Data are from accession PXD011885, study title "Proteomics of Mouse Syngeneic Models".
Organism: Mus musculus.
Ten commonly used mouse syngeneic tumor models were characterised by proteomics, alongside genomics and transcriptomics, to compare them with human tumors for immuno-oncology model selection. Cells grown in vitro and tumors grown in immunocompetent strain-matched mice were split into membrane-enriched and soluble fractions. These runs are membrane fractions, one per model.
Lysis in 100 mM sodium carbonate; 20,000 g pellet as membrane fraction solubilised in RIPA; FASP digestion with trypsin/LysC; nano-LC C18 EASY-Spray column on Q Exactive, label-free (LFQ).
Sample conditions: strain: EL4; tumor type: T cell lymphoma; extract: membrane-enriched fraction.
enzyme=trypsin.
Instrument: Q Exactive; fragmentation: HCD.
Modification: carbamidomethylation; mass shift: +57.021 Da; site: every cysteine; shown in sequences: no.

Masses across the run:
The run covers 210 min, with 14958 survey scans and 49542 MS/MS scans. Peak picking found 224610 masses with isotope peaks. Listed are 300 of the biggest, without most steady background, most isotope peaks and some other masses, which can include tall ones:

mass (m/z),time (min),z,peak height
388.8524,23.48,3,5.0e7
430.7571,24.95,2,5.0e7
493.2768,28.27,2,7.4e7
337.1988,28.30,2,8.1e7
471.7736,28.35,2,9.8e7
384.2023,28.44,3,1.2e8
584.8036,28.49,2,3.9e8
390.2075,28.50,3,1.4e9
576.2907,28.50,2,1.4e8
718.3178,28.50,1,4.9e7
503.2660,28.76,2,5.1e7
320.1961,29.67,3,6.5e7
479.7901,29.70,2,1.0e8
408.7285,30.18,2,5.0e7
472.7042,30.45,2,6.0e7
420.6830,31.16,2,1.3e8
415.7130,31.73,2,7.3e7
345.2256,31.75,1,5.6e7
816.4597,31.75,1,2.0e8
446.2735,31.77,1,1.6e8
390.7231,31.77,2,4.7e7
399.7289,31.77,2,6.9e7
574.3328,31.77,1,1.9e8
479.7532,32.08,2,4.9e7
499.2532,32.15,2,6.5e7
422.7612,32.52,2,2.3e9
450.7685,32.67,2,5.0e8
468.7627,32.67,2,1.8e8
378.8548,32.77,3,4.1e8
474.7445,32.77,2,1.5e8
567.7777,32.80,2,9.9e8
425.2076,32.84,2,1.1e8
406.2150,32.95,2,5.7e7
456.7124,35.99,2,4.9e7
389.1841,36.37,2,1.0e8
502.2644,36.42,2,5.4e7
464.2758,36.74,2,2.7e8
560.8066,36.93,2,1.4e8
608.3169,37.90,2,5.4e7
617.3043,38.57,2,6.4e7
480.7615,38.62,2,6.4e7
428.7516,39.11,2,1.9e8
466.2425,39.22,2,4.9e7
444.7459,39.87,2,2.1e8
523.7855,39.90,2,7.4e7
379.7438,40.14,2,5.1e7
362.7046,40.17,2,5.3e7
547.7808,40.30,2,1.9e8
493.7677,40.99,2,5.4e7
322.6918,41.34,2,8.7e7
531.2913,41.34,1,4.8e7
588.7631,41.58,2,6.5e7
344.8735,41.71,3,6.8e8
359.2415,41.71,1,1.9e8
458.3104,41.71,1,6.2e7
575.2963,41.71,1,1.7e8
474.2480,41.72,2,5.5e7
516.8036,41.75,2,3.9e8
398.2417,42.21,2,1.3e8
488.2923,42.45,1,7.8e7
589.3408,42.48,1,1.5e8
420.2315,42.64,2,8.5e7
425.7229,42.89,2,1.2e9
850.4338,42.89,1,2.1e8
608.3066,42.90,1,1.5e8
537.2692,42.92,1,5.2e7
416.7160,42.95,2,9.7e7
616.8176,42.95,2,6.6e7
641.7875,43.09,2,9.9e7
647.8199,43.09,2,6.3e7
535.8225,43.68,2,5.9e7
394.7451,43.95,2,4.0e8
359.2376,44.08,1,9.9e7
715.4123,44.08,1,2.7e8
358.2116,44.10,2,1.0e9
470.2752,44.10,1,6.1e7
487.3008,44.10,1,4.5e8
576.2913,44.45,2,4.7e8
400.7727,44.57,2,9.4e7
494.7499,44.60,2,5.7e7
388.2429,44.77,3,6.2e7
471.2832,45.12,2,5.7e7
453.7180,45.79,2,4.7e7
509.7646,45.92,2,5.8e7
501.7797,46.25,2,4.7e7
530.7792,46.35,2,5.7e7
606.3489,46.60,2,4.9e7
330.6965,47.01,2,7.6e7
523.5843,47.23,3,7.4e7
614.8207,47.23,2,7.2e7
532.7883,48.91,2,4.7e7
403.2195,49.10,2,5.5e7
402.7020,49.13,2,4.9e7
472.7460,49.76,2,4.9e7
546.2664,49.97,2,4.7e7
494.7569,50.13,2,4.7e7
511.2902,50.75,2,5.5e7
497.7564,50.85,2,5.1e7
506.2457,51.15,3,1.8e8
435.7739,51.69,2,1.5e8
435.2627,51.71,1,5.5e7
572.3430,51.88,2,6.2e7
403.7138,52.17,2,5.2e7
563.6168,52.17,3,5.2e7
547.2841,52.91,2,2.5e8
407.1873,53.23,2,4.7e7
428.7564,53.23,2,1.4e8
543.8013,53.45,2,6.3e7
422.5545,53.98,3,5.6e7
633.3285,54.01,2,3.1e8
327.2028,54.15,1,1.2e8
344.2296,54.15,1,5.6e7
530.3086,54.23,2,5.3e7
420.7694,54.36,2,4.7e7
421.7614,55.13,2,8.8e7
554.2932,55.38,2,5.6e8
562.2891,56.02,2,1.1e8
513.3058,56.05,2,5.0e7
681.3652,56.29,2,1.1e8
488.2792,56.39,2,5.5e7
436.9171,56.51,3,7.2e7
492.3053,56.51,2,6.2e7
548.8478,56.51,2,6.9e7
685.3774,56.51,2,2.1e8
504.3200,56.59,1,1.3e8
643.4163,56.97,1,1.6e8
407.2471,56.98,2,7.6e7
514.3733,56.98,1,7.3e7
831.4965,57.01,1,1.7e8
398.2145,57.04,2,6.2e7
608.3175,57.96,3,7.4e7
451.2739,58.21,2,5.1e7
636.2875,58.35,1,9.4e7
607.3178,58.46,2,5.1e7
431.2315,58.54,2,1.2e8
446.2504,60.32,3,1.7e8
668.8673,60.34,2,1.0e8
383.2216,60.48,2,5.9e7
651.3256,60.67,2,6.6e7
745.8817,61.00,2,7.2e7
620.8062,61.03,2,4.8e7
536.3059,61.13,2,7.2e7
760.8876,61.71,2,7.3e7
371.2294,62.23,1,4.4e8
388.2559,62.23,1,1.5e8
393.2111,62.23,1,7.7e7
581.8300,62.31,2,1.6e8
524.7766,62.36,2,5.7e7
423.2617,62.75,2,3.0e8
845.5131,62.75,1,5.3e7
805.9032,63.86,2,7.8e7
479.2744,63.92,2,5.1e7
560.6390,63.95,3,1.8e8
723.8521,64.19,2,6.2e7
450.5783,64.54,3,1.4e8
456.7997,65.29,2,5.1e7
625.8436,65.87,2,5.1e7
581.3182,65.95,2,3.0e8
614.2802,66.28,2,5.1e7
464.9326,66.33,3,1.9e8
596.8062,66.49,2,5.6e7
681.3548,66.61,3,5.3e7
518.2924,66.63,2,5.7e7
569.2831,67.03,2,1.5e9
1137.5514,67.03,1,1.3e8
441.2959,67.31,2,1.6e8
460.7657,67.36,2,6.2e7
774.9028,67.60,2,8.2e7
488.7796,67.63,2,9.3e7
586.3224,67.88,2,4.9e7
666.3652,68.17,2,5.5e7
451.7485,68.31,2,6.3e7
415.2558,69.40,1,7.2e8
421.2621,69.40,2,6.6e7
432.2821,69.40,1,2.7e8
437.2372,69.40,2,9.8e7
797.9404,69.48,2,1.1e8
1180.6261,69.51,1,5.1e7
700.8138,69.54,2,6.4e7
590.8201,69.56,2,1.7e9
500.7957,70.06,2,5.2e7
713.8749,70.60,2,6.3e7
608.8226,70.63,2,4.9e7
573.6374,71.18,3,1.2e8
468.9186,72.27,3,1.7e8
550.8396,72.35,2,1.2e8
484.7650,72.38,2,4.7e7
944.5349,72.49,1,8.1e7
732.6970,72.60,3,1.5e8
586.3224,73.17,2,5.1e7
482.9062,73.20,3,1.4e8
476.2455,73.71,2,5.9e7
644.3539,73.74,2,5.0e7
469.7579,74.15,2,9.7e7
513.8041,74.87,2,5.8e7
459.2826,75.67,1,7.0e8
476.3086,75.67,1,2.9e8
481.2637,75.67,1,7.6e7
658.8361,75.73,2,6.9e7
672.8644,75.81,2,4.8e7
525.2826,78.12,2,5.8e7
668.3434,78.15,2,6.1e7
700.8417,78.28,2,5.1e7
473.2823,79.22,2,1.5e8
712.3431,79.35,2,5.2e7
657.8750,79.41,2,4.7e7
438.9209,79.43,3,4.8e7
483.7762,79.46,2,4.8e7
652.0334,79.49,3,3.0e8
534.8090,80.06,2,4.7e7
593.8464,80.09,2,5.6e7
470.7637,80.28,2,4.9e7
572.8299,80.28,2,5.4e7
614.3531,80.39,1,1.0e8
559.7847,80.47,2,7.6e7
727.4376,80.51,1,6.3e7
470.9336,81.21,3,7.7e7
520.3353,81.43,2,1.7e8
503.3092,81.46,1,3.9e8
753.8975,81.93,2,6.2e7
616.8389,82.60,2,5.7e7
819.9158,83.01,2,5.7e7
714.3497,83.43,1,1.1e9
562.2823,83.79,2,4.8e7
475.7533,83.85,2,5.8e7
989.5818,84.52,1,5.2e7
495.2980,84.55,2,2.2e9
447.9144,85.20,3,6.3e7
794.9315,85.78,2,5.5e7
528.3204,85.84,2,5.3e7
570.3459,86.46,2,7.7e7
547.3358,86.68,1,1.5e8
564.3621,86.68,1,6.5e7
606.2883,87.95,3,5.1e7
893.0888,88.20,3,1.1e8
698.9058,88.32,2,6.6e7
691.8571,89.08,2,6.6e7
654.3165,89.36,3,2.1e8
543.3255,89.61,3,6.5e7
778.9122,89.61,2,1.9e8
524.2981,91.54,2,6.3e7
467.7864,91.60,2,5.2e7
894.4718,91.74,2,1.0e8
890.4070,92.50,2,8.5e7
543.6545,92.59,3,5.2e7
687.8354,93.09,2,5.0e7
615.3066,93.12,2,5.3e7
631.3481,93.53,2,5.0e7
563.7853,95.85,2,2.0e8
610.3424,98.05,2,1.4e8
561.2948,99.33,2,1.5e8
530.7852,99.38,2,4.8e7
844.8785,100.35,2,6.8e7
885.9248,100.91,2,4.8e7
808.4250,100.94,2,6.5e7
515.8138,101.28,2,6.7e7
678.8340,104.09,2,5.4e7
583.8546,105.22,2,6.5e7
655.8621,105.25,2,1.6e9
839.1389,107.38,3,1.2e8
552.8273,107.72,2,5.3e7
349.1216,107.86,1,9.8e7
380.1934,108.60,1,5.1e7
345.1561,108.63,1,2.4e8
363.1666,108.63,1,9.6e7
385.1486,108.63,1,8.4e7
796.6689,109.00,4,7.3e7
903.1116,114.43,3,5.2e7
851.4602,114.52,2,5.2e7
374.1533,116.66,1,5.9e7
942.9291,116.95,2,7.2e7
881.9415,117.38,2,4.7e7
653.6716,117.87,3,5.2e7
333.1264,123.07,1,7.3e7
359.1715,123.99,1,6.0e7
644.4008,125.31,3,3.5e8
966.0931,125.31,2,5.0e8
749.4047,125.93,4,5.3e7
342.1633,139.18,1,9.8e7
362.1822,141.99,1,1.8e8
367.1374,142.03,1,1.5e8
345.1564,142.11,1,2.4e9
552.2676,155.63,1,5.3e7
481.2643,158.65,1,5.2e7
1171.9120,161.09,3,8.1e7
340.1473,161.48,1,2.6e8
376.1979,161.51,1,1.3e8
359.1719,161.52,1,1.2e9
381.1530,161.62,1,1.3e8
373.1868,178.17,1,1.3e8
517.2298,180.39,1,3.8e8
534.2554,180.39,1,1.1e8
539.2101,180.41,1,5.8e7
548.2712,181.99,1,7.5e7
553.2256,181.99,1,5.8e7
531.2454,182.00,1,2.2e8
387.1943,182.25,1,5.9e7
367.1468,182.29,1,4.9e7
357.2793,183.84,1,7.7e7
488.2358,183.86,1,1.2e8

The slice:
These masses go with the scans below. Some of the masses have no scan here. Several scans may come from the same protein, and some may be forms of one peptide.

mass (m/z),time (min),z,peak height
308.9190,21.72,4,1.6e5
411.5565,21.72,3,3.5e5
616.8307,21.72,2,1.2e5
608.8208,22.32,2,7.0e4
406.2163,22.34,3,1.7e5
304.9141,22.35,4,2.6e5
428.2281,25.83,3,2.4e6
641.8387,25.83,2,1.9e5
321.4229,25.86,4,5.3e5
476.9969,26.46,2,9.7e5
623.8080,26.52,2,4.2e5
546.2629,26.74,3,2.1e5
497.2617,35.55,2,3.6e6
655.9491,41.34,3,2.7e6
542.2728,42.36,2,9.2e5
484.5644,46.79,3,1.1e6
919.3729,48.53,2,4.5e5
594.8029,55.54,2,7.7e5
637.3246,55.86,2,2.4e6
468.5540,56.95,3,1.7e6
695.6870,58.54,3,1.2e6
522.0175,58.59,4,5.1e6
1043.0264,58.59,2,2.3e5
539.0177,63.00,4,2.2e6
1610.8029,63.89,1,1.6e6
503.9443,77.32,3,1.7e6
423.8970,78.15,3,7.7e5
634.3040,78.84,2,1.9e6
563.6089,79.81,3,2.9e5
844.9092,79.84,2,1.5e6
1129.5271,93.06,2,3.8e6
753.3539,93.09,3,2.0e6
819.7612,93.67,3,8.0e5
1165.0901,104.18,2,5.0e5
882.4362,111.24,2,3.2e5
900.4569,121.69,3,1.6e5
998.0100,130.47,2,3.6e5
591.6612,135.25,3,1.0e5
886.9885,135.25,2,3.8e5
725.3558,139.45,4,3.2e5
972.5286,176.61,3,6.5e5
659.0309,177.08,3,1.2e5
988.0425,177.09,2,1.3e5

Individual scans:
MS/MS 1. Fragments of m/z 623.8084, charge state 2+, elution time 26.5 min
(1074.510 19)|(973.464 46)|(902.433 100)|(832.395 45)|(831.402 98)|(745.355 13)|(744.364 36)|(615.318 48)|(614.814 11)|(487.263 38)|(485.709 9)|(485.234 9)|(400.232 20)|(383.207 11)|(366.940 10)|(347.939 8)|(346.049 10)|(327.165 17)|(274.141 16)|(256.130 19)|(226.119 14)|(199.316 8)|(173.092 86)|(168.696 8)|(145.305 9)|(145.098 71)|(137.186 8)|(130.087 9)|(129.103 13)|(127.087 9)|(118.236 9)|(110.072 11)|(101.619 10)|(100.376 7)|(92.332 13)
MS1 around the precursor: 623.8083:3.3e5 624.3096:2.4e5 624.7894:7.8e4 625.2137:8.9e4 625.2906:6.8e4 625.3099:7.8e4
Fragment ions:
a2	145.098
b2	173.092
PGA internal	226.119
b3-H2O	256.130
b3	274.141
b4-H2O	327.165
y4-NH3	383.207
y4	400.232
b6-H2O	485.234
y5	487.263
y6	615.318
y7	744.364
y8	831.402
y9	902.433
y10	973.464
y11	1074.510
Suggested sequence: TATAASEQSPGAR
Confidence: 0.99

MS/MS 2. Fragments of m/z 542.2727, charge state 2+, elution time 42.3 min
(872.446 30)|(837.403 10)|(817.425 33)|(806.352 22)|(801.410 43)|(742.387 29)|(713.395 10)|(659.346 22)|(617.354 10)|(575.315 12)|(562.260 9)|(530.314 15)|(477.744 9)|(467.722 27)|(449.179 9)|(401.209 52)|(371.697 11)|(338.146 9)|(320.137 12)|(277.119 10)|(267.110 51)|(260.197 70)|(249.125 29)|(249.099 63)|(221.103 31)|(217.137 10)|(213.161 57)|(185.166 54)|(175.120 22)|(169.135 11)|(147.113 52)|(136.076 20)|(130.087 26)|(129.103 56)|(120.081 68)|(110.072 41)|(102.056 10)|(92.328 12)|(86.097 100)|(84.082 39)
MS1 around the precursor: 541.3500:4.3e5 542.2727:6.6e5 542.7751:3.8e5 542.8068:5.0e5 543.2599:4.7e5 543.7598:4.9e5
Fragment ions:
imm(K-NH3)	84.082
imm(L/I)	86.097
a1	102.056
imm(H)	110.072
y1-H2O	129.103
y1-NH3	130.087
y1	147.113
b2-H2O	249.099
y2	260.197
b2	267.110
b3-H2O	320.137
b3	338.146
b4-H2O	449.179
y8(2+)	477.744
b5-H2O	562.260
y5	617.354
y7	817.425
Suggested sequence: EHAELEDLK
Confidence: 0.99

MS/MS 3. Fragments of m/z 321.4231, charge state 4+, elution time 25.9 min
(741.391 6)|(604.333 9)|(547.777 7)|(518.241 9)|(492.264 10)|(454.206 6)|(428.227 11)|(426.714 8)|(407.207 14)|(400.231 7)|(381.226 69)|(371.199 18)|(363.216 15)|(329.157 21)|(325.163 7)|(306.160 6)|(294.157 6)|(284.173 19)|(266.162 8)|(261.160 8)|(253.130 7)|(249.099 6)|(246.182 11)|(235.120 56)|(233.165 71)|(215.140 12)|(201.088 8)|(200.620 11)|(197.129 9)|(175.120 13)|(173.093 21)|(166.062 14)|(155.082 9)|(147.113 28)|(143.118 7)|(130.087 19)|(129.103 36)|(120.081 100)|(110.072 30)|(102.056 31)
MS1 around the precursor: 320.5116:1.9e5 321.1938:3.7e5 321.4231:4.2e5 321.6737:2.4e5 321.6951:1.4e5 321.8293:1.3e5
Fragment ions:
imm(E)	102.056
imm(H)	110.072
y1-H2O	129.103
y1-NH3	130.087
a2	143.118
y1	147.113
y5-NH3(2+)	294.157
y6(2+)	371.199
y7-H2O(2+)	426.714
p(3+)	428.227
y8(2+)	492.264
y9-H2O(2+)	547.777
y5	604.333
y6	741.391
Suggested sequence: VAEIEHAEKEK
Confidence: 0.90

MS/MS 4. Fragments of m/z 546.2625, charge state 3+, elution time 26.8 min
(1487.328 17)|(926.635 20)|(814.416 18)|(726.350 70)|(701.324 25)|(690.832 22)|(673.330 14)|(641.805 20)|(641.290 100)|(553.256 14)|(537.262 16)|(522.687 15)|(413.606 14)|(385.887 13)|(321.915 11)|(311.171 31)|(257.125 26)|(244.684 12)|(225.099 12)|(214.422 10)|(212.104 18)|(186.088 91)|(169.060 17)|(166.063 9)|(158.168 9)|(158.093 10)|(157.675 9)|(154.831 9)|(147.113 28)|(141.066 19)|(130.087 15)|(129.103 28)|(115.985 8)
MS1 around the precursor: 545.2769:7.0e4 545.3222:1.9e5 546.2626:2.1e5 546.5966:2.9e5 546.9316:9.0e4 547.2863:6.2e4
Fragment ions:
y1-H2O	129.103
y1-NH3	130.087
y1	147.113
a2	158.093
b2-NH3	169.060
b2	186.088
SH internal	225.099
b3	257.125
b10(2+)	537.262
y12(2+)	690.832
y6	701.324
y13(2+)	726.350
y7	814.416
Suggested sequence: ANAVDQSHLHDSSQK
Confidence: 0.99

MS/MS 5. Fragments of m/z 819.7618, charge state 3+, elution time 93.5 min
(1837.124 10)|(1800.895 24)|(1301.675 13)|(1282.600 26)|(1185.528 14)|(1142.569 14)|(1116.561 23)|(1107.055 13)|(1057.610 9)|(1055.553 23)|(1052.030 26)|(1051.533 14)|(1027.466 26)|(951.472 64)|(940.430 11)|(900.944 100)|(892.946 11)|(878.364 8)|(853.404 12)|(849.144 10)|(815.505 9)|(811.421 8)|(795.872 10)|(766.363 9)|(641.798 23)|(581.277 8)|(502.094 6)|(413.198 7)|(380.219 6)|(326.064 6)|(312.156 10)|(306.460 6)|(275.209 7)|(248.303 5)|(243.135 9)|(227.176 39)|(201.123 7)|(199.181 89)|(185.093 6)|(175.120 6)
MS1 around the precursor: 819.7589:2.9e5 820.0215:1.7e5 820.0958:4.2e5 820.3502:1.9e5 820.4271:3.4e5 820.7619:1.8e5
Fragment ions:
a2	199.181
SL internal	201.123
b2	227.176
LE internal	243.135
y2	275.209
y13(2+)	795.872
y7	815.505
y15(2+)	900.944
y16(2+)	951.472
y18(2+)	1051.533
y18(2+) iso1	1052.030
y9	1057.610
y19-H2O(2+)	1107.055
y11	1301.675
y15	1800.895
Suggested sequence: LLESLTPLCEEDNQAQEIVKK
Confidence: 0.90

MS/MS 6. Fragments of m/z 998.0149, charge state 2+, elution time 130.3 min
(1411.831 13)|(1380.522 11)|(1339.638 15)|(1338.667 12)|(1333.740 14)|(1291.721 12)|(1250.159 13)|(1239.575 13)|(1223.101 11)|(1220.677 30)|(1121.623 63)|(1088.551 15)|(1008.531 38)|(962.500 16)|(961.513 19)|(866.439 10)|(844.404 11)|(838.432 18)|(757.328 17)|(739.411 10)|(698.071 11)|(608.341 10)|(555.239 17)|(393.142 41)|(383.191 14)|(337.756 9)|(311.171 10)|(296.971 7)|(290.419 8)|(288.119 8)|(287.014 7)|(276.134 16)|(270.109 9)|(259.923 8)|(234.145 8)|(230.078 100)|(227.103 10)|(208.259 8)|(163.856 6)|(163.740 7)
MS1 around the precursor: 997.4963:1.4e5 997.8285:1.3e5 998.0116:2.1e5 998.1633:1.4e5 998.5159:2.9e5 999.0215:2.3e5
Fragment ions:
b3-H2O	270.109
b3	288.119
b4-H2O	383.191
b6-H2O	555.239
y5	608.341
b8-H2O	757.328
y7	838.432
y9	1008.531
y10	1121.623
y11	1220.677
y12	1291.721
Suggested sequence: EGTIGDMAVLGITESFQVK
Confidence: 0.90

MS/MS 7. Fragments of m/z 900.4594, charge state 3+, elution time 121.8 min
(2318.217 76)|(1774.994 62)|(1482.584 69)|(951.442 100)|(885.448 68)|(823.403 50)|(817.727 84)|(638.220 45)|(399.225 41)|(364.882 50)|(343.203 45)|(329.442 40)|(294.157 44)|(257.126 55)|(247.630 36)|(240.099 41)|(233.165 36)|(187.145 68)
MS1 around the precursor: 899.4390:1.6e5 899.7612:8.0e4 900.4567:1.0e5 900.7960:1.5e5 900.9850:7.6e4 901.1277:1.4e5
Fragment ions:
a2	187.145
b3	343.203
y16(2+)	951.442
Suggested sequence: TIQQTLILANVLEACEHMTTEQR
Confidence: 0.60

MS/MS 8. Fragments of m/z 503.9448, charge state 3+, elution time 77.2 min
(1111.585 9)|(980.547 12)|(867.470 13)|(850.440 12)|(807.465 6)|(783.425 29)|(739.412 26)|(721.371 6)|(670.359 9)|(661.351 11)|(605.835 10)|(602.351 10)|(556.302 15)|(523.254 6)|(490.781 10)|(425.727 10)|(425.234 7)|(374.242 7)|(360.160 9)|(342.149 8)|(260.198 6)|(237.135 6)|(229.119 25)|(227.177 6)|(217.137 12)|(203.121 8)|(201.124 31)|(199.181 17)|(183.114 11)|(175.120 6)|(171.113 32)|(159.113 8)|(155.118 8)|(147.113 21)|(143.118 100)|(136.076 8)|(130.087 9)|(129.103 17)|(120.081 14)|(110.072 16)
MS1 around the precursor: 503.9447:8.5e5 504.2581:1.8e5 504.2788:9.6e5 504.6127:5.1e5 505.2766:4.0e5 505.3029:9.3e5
Fragment ions:
imm(H)	110.072
y1-H2O	129.103
y1-NH3	130.087
a2	143.118
y1	147.113
b2	171.113
VE-CO internal	201.124
VE internal	229.119
HV internal	237.135
y2	260.198
EVM-H2O internal	342.149
EVM internal	360.160
y3	374.242
y7-H2O(2+)	425.234
y7-NH3(2+)	425.727
y8(2+)	490.781
y9(2+)	556.302
y5	602.351
y10(2+)	605.835
y11-H2O(2+)	661.351
y11(2+)	670.359
y6	739.412
y7-NH3	850.440
y7	867.470
y8	980.547
y9	1111.585
Suggested sequence: AVEVMIQHVENLK
Confidence: 0.99

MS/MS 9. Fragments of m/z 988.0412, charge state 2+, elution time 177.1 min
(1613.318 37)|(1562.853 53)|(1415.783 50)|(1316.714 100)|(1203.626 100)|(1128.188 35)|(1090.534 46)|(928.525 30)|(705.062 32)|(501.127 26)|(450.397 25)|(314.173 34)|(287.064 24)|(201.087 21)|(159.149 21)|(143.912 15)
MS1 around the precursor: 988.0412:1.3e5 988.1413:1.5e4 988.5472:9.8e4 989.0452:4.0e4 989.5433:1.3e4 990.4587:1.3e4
Fragment ions:
b2	201.087
b3	314.173
y10	1090.534
y11	1203.626
y12	1316.714
y13	1415.783
y14	1562.853
Suggested sequence: EALVFVLIDEVESLTAAR
Confidence: 0.90

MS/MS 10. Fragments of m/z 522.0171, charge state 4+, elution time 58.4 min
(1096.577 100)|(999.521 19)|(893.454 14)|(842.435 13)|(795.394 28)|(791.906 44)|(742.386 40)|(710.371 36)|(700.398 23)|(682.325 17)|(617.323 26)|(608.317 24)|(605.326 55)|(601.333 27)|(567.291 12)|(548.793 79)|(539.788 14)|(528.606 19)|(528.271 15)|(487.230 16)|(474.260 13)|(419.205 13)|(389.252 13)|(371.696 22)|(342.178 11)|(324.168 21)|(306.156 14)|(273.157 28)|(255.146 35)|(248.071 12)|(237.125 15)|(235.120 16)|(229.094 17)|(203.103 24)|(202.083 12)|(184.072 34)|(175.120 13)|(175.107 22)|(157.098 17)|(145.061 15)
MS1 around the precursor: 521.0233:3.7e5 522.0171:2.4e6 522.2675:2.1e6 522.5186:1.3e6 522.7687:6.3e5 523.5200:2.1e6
Fragment ions:
b2	145.061
GV internal	157.098
TT-CO internal	175.107
y1	175.120
b3-H2O	184.072
b3	202.083
TT internal	203.103
HP internal	235.120
SVH-H2O internal	306.156
SVH internal	324.168
y6(2+)	371.696
y3	389.252
YSVH internal	487.230
y14(3+)	528.271
y14(3+) iso1	528.606
y10-H2O(2+)	539.788
y10(2+)	548.793
y5	605.326
y11-H2O(2+)	608.317
y11(2+)	617.323
y13(2+)	710.371
y6	742.386
y14(2+)	791.906
y15(2+)	842.435
y9	999.521
y10	1096.577
Suggested sequence: GSGVTTYSVHPGTVHSELTR
Confidence: 0.99

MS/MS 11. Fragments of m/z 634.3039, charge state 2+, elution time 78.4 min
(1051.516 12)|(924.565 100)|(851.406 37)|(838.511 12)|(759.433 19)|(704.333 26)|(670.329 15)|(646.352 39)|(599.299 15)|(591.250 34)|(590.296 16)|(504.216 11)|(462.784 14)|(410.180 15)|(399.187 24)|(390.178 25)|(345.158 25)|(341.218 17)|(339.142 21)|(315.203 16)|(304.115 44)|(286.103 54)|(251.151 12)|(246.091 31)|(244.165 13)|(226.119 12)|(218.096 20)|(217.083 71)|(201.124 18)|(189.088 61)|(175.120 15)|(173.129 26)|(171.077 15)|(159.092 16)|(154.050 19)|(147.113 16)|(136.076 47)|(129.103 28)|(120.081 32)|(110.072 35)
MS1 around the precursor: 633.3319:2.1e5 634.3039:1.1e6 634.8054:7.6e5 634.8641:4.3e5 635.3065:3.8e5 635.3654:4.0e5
Fragment ions:
imm(H)	110.072
imm(F)	120.081
imm(Y)	136.076
SL-CO internal	173.129
a2	189.088
SL internal	201.124
b2	217.083
b3-H2O	286.103
b3	304.115
SNH internal	339.142
y3	390.178
b4-H2O	399.187
SNHA internal	410.180
y4	504.216
y5	591.250
y6	704.333
y7	851.406
y9	1051.516
Suggested sequence: SESLFISNHAY
Confidence: 0.99

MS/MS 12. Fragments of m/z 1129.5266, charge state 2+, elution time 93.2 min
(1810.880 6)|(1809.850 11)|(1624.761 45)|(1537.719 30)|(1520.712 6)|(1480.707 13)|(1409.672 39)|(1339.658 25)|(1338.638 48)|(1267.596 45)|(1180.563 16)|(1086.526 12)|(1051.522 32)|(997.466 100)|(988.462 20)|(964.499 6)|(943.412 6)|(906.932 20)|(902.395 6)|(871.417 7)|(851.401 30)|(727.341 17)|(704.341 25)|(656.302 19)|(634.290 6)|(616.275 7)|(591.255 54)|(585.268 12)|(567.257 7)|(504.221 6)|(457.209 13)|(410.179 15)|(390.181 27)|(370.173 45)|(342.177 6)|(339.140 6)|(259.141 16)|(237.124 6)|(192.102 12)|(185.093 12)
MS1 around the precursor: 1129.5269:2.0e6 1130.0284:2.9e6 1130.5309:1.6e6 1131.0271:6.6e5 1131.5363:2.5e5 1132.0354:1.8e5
Against scan 11, this peptide measures about 990.45 Da heavier. Shared peaks include scan 11's y3, y4, y5, y6, y7 and y9.
Fragment ions:
PS internal	185.093
a2	237.124
SNH internal	339.140
PSGQ internal	370.173
y3	390.181
SNHA internal	410.179
y4	504.221
y5	591.255
b6-H2O	616.275
b6	634.290
y6	704.341
y7	851.401
b10-H2O	902.395
y8	964.499
y20-H2O(2+)	988.462
y20(2+)	997.466
y9	1051.522
y10	1180.563
y11	1267.596
y12	1338.638
y13	1409.672
y14	1480.707
y15-NH3	1520.712
y15	1537.719
y16	1624.761
y18	1809.850
Suggested sequence: YTPSGQSGAAASESLFISNHAY
Confidence: 0.99

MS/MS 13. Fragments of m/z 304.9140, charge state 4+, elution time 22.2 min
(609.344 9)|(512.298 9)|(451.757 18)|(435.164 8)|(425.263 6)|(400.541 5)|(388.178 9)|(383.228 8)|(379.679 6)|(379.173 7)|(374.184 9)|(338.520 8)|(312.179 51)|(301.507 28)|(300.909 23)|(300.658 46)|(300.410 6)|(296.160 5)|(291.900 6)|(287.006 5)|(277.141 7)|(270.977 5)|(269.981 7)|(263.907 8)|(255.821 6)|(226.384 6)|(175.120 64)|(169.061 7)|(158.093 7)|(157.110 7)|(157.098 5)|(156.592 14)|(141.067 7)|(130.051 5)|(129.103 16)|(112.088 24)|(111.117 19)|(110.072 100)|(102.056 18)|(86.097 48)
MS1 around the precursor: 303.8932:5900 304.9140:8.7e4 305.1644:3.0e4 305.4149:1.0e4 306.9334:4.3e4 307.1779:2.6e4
Fragment ions:
imm(L/I)	86.097
imm(E)	102.056
imm(H)	110.072
imm(R-NH3)	112.088
y2(2+)	156.592
y1-H2O	157.110
a2	158.093
b2-NH3	169.061
y1	175.120
y7(4+)	226.384
y6(3+)	255.821
p-H2O(4+)	300.410
p-NH3(4+)	300.658
p-NH3(4+) iso1	300.909
y7(3+)	301.507
y2	312.179
y6(2+)	383.228
b7-NH3(2+)	388.178
y3	425.263
b4-NH3	435.164
y7(2+)	451.757
y4	512.298
y5	609.344
Suggested sequence: QGEHRPSLHR
Confidence: 0.99

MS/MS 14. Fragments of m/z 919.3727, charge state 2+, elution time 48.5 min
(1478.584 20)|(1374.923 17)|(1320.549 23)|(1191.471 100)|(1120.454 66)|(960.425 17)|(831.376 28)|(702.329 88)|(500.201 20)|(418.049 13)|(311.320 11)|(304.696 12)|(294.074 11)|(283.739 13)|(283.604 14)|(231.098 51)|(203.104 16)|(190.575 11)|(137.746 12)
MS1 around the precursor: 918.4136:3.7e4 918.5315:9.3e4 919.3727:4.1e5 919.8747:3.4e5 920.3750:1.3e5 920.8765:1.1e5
Fragment ions:
a2	203.104
b2	231.098
b5-H2O	500.201
y6	702.329
y7	831.376
y8	960.425
y9	1120.454
y10	1191.471
y11	1320.549
y13	1478.584
Suggested sequence: TEESAEACEEPEDDVK
Confidence: 0.99

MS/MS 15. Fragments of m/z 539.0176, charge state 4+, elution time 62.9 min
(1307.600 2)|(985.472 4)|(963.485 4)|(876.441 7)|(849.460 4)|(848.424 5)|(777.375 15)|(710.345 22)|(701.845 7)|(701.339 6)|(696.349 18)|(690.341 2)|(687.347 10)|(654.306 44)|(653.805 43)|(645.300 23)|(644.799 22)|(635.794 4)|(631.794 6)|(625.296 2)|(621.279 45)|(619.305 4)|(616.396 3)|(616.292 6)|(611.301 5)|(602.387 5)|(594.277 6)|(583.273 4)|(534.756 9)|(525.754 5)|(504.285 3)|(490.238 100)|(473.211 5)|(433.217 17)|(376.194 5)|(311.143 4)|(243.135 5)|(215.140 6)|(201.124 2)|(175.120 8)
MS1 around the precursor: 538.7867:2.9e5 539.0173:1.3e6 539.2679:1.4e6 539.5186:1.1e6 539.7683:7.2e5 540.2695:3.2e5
Fragment ions:
y1	175.120
a2	215.140
b2	243.135
y6(2+)	311.143
y3	376.194
y4	433.217
y5-NH3	473.211
y5	490.238
y10-NH3(2+)	525.754
p-NH3(4+)	534.756
b5-H2O	594.277
b10-H2O(2+)	616.292
y6	621.279
b10(2+)	625.296
b11-H2O(2+)	644.799
b11-H2O(2+) iso1	645.300
b11(2+)	653.805
b11(2+) iso1	654.306
b12-H2O(2+)	701.339
b12-H2O(2+) iso1	701.845
b12(2+)	710.345
b8	985.472
Suggested sequence: ELMTHHVHTYGLIMGGSNR
Confidence: 0.99

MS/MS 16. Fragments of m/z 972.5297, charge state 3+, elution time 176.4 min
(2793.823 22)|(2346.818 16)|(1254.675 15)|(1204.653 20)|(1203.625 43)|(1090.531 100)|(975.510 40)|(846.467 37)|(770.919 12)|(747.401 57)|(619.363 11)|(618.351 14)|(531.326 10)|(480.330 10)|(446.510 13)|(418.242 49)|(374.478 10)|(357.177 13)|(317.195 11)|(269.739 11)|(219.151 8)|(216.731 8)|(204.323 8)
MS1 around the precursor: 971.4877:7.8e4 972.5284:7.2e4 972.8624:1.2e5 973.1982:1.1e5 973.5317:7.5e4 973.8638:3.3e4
Against scan 9, this peptide measures about 940.50 Da heavier. Recurring here: that scan's y10 and y11. Moved by the same mass: scan 9's b3 to 1254.675 (b11 here).
Fragment ions:
y3	317.195
b3	357.177
y4	418.242
y5	531.326
y6	618.351
y7	747.401
y8	846.467
y9	975.510
y10	1090.531
y11	1203.625
b11	1254.675
Suggested sequence: IQDLIDDKEALVFVLIDEVESLTAAR
Confidence: 0.90

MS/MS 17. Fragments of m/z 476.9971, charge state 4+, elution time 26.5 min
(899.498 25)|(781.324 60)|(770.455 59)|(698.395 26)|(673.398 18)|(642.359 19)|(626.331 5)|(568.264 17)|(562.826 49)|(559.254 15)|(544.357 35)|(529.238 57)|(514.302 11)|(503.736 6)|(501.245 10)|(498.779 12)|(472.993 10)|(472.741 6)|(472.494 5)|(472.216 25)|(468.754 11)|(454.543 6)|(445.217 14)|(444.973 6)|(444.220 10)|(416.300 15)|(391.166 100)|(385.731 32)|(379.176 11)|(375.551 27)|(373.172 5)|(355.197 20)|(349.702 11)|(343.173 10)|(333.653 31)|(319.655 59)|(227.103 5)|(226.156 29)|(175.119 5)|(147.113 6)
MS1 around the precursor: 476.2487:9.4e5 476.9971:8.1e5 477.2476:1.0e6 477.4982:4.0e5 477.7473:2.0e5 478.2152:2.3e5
Fragment ions: nothing assigned
Suggested sequence: unidentified

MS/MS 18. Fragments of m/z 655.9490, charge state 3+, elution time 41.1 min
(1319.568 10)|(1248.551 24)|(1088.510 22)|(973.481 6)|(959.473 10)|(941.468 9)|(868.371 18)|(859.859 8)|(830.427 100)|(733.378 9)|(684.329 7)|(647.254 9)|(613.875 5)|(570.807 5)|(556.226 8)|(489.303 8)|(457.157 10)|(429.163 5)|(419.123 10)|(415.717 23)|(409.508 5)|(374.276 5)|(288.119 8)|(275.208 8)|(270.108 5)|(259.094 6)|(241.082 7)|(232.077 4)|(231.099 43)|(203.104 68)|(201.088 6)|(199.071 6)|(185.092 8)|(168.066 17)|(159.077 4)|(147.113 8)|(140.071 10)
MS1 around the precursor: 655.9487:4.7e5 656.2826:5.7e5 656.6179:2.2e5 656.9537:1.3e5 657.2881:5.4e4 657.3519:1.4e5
Compared with scan 14, this peptide measures about 128.09 Da heavier. Recurring here: scan 14's b2. Shifted by that mass: scan 14's y6 to 830.427 (y7 here), y7 to 959.473 (y8 here), y8 to 1088.510 (y9 here), y9 to 1248.551 (y10 here), y10 to 1319.568 (y11 here).
Fragment ions:
y1	147.113
SA internal	159.077
AE internal	201.088
a2	203.104
b2	231.099
AC internal	232.077
EE-H2O internal	241.082
EE internal	259.094
ESA-H2O internal	270.108
y2	275.208
ESA internal	288.119
y3	374.276
y7(2+)	415.717
CEE internal	419.123
b4-H2O	429.163
PEDD internal	457.157
y4	489.303
PEDDV internal	556.226
b6	647.254
y6	733.378
y7	830.427
y15-NH3(2+)	859.859
y15(2+)	868.371
y8-H2O	941.468
y8	959.473
y9	1088.510
y10	1248.551
y11	1319.568
Suggested sequence: TEESAEACEEPEDDVKK
Confidence: 0.99

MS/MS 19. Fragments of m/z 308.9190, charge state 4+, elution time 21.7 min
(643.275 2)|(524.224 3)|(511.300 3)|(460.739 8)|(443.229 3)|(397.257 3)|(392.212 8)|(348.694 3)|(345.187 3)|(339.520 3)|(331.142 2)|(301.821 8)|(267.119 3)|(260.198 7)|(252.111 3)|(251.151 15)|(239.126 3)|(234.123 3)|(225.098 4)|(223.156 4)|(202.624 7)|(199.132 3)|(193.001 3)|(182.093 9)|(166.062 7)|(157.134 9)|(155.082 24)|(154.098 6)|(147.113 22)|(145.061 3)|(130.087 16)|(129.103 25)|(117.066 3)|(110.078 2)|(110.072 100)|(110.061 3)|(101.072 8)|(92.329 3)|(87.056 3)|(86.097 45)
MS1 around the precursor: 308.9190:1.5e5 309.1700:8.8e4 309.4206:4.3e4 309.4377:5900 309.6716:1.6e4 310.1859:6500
Fragment ions:
imm(L/I)	86.097
imm(N)	87.056
a1	101.072
imm(H)	110.072
SG-CO internal	117.066
y1-H2O	129.103
y1-NH3	130.087
SG internal	145.061
y1	147.113
b2-H2O	182.093
y3(2+)	199.132
LH-CO internal	223.156
HS internal	225.098
LH internal	251.151
NH internal	252.111
y2	260.198
y9(3+)	345.187
y6(2+)	348.694
y7(2+)	392.212
y3	397.257
y8(2+)	460.739
y4	511.300
Suggested sequence: QALHSGQNHLK
Confidence: 0.99

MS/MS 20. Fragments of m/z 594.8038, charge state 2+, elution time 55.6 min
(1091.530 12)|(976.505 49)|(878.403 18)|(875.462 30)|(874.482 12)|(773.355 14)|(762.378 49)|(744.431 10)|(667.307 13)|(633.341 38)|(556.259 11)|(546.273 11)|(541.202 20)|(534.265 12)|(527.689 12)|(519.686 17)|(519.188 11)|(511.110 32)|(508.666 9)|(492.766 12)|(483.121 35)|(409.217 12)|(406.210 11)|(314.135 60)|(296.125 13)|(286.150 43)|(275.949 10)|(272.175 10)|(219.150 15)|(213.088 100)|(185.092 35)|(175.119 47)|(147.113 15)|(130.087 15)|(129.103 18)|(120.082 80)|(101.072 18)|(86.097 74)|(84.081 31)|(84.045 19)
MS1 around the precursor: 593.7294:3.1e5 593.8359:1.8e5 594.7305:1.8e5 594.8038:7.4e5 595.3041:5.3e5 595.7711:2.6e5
Fragment ions:
imm(E-H2O)	84.045
imm(K-NH3)	84.081
imm(L/I)	86.097
imm(Q)	101.072
y1-H2O	129.103
y1-NH3	130.087
y1	147.113
a2	185.092
b2	213.088
b3-H2O	296.125
b3	314.135
y3	406.210
y4	534.265
y9(2+)	546.273
b5	556.259
y5	633.341
y6	762.378
y7	875.462
y8	976.505
y9	1091.530
Suggested sequence: PDTIEVQQMK
Confidence: 0.99

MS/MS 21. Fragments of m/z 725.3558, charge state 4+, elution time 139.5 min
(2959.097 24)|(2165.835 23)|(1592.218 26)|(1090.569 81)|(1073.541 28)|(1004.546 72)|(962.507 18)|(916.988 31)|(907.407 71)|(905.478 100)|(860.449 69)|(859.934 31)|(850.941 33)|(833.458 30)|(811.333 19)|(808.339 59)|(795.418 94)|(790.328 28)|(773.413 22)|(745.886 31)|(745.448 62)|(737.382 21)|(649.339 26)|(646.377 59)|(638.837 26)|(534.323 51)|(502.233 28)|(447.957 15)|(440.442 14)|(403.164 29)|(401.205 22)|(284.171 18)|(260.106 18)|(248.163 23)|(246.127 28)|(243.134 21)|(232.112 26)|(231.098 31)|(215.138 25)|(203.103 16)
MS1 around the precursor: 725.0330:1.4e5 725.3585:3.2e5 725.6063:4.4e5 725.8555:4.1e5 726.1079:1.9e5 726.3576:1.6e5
Fragment ions:
a2	203.103
b2	231.098
VC-CO internal	232.112
LE internal	243.134
VC internal	260.106
y2	284.171
VVDS internal	401.205
CIE internal	403.164
LEVC internal	502.233
y4	534.323
y11(2+)	638.837
y5	649.339
y13(2+)	745.886
b7-H2O	790.328
y14(2+)	795.418
b7	808.339
y7	833.458
y15-H2O(2+)	850.941
y15(2+)	859.934
b8	907.407
y8	962.507
y9-NH3	1073.541
y9	1090.569
Suggested sequence: TEYGDLEVCIEVVDSVQEAIDHIHK
Confidence: 0.99
Likely interfering peptide: TLTSCFLSCVVCVEGIVTK (3+), giving b2 215.138, y2 248.163, y6 646.377, y7 745.448, y8 905.478, y9 1004.546

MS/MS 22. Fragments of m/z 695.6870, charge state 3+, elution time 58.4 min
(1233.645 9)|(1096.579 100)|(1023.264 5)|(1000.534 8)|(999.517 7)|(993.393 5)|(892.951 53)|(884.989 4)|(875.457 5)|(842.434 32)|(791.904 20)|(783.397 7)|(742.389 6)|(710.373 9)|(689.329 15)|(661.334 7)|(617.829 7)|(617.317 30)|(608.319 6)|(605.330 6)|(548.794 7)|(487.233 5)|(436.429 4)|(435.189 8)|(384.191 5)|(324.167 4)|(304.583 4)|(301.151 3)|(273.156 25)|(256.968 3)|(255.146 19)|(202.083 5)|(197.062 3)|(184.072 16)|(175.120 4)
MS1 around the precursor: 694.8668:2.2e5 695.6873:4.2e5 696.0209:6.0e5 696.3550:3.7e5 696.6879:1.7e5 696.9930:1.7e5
The same neutral mass as scan 10, in a different charge state and at about the same time. Shared peaks include scan 10's y6, y9, y10, y10(2+), y11(2+), y13(2+), y14(2+) and y15(2+).
Fragment ions:
y1	175.120
b3-H2O	184.072
b3	202.083
a4	273.156
b4	301.151
SVH internal	324.167
b5-H2O	384.191
YSVH internal	487.233
y10(2+)	548.794
y5	605.330
y11-H2O(2+)	608.319
y11(2+)	617.317
y13(2+)	710.373
y6	742.389
y14-NH3(2+)	783.397
y14(2+)	791.904
y15(2+)	842.434
y16(2+)	892.951
y9	999.517
y10	1096.579
y11	1233.645
Suggested sequence: GSGVTTYSVHPGTVHSELTR
Confidence: 0.99

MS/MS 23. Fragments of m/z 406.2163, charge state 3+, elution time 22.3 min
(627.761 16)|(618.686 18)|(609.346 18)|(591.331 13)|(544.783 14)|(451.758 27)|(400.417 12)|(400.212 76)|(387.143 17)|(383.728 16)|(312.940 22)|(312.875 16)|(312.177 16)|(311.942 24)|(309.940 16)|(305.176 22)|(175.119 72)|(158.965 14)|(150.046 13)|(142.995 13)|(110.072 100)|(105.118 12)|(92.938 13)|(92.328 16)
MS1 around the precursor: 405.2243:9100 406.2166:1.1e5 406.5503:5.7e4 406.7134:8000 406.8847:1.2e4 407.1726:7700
Same neutral mass as scan 13, at another charge and at about the same time. Shared peaks include that scan's y1, y2, y5 and y7(2+).
Fragment ions:
imm(H)	110.072
y1	175.119
y5(2+)	305.176
y2	312.177
p-H2O(3+)	400.212
y7(2+)	451.758
y9(2+)	544.783
y5-H2O	591.331
y5	609.346
Suggested sequence: QGEHRPSLHR
Confidence: 0.99

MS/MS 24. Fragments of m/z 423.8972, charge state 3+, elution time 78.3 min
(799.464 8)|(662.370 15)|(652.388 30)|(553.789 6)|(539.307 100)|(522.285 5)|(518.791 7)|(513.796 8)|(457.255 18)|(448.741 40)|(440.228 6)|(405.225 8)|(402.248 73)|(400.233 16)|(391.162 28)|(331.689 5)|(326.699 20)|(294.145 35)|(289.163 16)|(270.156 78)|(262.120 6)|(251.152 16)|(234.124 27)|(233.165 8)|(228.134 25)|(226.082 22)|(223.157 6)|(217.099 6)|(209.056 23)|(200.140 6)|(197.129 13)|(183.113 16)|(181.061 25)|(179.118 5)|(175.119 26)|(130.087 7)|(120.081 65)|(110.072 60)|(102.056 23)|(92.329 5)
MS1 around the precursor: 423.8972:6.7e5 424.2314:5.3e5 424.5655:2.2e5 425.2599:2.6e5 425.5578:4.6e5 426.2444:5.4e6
Fragment ions:
a1	102.056
imm(H)	110.072
imm(F)	120.081
y1	175.119
NL-CO internal	200.140
LH-CO internal	223.157
b2-H2O	226.082
NL internal	228.134
NF-CO internal	234.124
LH internal	251.152
NF internal	262.120
y4(2+)	270.156
y2	289.163
y5(2+)	326.699
y6(2+)	400.233
y3	402.248
y7-NH3(2+)	448.741
y7(2+)	457.255
y8(2+)	513.796
y4-NH3	522.285
y4	539.307
y5	652.388
y6	799.464
Suggested sequence: ENLNFLHLNR
Confidence: 0.99

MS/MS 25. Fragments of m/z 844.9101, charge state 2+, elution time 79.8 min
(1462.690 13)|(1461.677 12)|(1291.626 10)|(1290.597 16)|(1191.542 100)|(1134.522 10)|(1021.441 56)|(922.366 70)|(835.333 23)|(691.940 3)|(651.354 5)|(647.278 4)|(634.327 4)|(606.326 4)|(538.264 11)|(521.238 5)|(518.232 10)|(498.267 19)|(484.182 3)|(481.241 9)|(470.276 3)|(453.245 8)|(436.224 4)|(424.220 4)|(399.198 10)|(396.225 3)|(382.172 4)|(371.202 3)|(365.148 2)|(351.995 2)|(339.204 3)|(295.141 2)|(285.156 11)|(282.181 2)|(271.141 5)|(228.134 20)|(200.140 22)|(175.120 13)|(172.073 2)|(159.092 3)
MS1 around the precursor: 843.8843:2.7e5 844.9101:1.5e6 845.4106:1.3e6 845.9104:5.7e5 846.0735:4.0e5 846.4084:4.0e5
Fragment ions:
GN internal	172.073
y1	175.120
a2	200.140
b2	228.134
GNV internal	271.141
b3	285.156
a4	371.202
b4-NH3	382.172
b4	399.198
a5	470.276
b5-NH3	481.241
b5	498.267
y4	518.232
b6-NH3	538.264
y5	647.278
b7-NH3	651.354
y7	835.333
y8	922.366
y9	1021.441
y10	1134.522
y11	1191.542
y12	1290.597
y14	1461.677
y14 iso1	1462.690
Suggested sequence: NLGNVGLVSGMENNDR
Confidence: 0.99

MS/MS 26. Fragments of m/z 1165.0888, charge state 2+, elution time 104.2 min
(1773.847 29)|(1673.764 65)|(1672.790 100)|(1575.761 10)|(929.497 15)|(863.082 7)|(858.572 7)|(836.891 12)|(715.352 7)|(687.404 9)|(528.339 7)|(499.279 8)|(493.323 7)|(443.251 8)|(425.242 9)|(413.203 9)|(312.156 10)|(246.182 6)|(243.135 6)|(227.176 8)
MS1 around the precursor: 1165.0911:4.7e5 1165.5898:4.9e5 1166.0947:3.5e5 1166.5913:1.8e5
Relative to scan 5, the neutral mass is about 128.10 Da lighter. Recurring here: scan 5's b2. Shifted by that mass, divided by the ion's charge: that scan's y7 to 687.404 (y6 here), y9 to 929.497 (y8 here), y15 to 1672.790 (y14 here), y15(2+) to 836.891 (y14(2+) here).
Fragment ions:
b2	227.176
LE internal	243.135
y2	246.182
b4-H2O	425.242
b4	443.251
y6	687.404
y14(2+)	836.891
y8	929.497
y14	1672.790
y15	1773.847
Suggested sequence: LLESLTPLCEEDNQAQEIVK
Confidence: 0.90

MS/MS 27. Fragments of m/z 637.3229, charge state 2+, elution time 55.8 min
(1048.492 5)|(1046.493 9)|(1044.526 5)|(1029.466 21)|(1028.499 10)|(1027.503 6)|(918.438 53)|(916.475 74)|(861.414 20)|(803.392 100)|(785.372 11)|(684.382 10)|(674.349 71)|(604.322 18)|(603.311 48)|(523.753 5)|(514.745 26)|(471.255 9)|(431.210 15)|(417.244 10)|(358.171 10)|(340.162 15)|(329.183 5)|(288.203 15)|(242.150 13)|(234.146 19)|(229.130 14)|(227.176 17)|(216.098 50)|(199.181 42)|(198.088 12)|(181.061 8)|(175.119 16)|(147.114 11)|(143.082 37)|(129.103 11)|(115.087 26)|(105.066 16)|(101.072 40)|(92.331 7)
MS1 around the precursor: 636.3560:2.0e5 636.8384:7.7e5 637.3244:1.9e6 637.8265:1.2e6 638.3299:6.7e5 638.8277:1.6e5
Fragment ions:
imm(Q)	101.072
a2	115.087
b2	143.082
y1	175.119
SQ-H2O internal	198.088
SQ internal	216.098
QL internal	242.150
y2	288.203
SQL internal	329.183
b4-H2O	340.162
b4	358.171
y3	417.244
b5	471.255
y5	603.311
y6	674.349
y7	803.392
y8	916.475
y9-NH3	1027.503
y9	1044.526
Suggested sequence: AASQLEAGEELR
Confidence: 0.90

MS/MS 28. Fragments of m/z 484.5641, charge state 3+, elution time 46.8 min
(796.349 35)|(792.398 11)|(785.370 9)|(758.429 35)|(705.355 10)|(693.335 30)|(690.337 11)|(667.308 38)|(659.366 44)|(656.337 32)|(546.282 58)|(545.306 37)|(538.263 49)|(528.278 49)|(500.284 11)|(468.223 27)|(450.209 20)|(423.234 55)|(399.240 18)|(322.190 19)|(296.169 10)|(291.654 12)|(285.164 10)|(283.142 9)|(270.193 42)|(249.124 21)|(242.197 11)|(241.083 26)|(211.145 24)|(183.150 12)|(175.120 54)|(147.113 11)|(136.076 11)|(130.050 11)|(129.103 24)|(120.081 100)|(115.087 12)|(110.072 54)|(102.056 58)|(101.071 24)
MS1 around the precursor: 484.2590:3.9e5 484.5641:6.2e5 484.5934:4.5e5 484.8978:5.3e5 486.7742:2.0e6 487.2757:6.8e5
Fragment ions:
imm(Q)	101.071
imm(E)	102.056
imm(F)	120.081
y1	175.120
a2	242.197
TF internal	249.124
b2	270.193
y2	322.190
b3	399.240
y3	423.234
a4	500.284
b4	528.278
y4	538.263
b5	656.337
y5	667.308
b6	785.370
y6	796.349
Suggested sequence: RLEEQEEDTFR
Confidence: 0.99

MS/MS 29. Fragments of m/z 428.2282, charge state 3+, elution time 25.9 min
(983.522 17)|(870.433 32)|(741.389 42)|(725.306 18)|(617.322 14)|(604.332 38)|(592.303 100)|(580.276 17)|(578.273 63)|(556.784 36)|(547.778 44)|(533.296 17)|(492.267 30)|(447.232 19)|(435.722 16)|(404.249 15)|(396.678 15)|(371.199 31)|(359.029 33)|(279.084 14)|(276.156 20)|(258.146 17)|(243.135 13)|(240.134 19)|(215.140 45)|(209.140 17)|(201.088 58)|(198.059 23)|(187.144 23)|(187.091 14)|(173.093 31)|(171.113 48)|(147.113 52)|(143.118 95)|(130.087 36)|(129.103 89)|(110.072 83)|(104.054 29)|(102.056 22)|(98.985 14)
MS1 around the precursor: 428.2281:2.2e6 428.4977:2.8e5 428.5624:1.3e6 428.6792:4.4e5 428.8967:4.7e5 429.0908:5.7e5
The same neutral mass as scan 3, in a different charge state and at about the same time. Shared peaks include that scan's y1, y5, y6, y6(2+) and y8(2+).
Fragment ions:
imm(E)	102.056
imm(H)	110.072
y1-H2O	129.103
y1-NH3	130.087
a2	143.118
y1	147.113
b2	171.113
AE-CO internal	173.093
AE internal	201.088
EI-CO internal	215.140
EI internal	243.135
y2-H2O	258.146
y2	276.156
y6(2+)	371.199
y3	404.249
y7(2+)	435.722
y8(2+)	492.267
y4	533.296
y9-H2O(2+)	547.778
y9(2+)	556.784
y10(2+)	592.303
y5	604.332
y6	741.389
y7	870.433
y8	983.522
Suggested sequence: VAEIEHAEKEK
Confidence: 0.99

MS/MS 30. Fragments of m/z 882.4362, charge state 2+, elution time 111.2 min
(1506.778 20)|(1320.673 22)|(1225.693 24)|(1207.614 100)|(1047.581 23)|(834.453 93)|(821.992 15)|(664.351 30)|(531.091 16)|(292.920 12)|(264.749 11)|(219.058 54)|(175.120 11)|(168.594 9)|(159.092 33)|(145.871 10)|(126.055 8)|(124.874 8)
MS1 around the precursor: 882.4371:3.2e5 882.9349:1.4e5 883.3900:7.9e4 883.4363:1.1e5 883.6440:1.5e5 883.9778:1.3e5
Fragment ions:
imm(W)	159.092
y1	175.120
y6	664.351
y8	834.453
y10	1047.581
y11	1207.614
y12	1320.673
y13	1506.778
Suggested sequence: QEWICNVGISMGLTR
Confidence: 0.99

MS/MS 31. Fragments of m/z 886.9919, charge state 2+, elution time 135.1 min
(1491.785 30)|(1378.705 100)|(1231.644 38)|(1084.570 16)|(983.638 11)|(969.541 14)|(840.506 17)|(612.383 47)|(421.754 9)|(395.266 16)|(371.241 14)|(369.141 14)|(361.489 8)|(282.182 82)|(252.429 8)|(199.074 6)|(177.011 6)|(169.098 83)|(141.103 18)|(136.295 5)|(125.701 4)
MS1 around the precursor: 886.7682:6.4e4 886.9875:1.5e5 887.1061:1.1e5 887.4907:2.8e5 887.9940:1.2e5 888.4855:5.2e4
Fragment ions:
a2	141.103
b2	169.098
b3	282.182
y3	371.241
b4	395.266
y6	612.383
y8	840.506
y9	969.541
y10	1084.570
y11	1231.644
y12	1378.705
y13	1491.785
Suggested sequence: PAIIFFDEIDGLAPVR
Confidence: 0.99

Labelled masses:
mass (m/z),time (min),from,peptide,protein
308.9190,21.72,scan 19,QALHSGQNHLK,Aldh18a1
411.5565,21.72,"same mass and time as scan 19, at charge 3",QALHSGQNHLK,Aldh18a1
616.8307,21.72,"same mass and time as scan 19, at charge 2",QALHSGQNHLK,Aldh18a1
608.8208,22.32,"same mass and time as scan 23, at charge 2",QGEHRPSLHR,Irag2
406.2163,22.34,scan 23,QGEHRPSLHR,Irag2
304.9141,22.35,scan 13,QGEHRPSLHR,Irag2
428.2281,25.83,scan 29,VAEIEHAEKEK,Cct2
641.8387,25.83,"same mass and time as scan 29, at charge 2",VAEIEHAEKEK,Cct2
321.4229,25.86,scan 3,VAEIEHAEKEK,Cct2
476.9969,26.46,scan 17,no label,-
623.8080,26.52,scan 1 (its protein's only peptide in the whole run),TATAASEQSPGAR,Wwp2 (rests on one peptide)
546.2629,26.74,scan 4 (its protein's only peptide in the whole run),ANAVDQSHLHDSSQK,Pik3r4 (rests on one peptide)
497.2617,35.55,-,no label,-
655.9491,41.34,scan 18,TEESAEACEEPEDDVKK,Ddx18
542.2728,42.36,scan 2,EHAELEDLK,Irag2
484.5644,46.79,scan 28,RLEEQEEDTFR,Atad2
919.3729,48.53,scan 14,TEESAEACEEPEDDVK,Ddx18
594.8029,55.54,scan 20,PDTIEVQQMK,Msn (or a close relative)
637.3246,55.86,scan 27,AASQLEAGEELR,Irag2
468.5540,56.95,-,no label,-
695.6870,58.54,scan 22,GSGVTTYSVHPGTVHSELTR,Rdh11
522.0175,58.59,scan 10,GSGVTTYSVHPGTVHSELTR,Rdh11
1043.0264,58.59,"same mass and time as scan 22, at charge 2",GSGVTTYSVHPGTVHSELTR,Rdh11
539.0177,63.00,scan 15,ELMTHHVHTYGLIMGGSNR,Ddx18
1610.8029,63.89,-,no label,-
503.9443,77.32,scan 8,AVEVMIQHVENLK,Irag2
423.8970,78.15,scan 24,ENLNFLHLNR,Atad2
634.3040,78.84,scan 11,SESLFISNHAY,Aldoa
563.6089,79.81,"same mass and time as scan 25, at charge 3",NLGNVGLVSGMENNDR,Irag2
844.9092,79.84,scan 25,NLGNVGLVSGMENNDR,Irag2
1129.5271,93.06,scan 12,YTPSGQSGAAASESLFISNHAY,Aldoa
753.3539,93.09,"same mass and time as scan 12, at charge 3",YTPSGQSGAAASESLFISNHAY,Aldoa
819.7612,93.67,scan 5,LLESLTPLCEEDNQAQEIVKK,Irag2
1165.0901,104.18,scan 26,LLESLTPLCEEDNQAQEIVK,Irag2
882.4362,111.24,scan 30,QEWICNVGISMGLTR,Gnl3
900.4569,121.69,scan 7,TIQQTLILANVLEACEHMTTEQR (uncertain),"Exosc3, if the peptide is right"
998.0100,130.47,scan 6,EGTIGDMAVLGITESFQVK,Cct2
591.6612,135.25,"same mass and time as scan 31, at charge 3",PAIIFFDEIDGLAPVR,Atad2
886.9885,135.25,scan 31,PAIIFFDEIDGLAPVR,Atad2
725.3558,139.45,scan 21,TEYGDLEVCIEVVDSVQEAIDHIHK,Aldh18a1
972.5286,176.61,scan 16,IQDLIDDKEALVFVLIDEVESLTAAR,Trip13
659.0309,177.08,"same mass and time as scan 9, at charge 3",EALVFVLIDEVESLTAAR,Trip13
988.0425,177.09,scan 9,EALVFVLIDEVESLTAAR,Trip13

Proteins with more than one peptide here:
- Scans 2, 5, 8, 13, 23, 25, 26 and 27: 7 peptides of Inositol 1,4,5-triphosphate receptor associated 2 (Irag2, Q60664). These scans cover residues 141-152, 240-260, 294-306, 312-320, 366-381 and 396-405 of its 539 residues.
- Scans 3, 6 and 29: 2 peptides of T-complex protein 1 subunit beta (Cct2, P80314). These scans cover residues 264-274 and 482-500 of its 535 residues.
- Scans 9 and 16: 2 peptides of Pachytene checkpoint protein 2 homolog (Trip13, Q3UA06). These scans cover residues 236-261 of its 432 residues.
- Scans 11 and 12: 2 peptides of Fructose-bisphosphate aldolase A (Aldoa, P05064). These scans cover residues 343-364 of its 364 residues.
- Scans 14, 15 and 18: 3 peptides of ATP-dependent RNA helicase DDX18 (Ddx18, Q8K363). These scans cover residues 131-147 and 263-281 of its 660 residues.
- Scans 19 and 21: 2 peptides of Delta-1-pyrroline-5-carboxylate synthase (Aldh18a1, Q9Z110). These scans cover residues 139-149 and 666-690 of its 795 residues.
- Scans 24, 28 and 31: 3 peptides of ATPase family AAA domain-containing protein 2 (Atad2, Q8CDM1). These scans cover residues 180-195, 422-431 and 626-636 of its 1040 residues.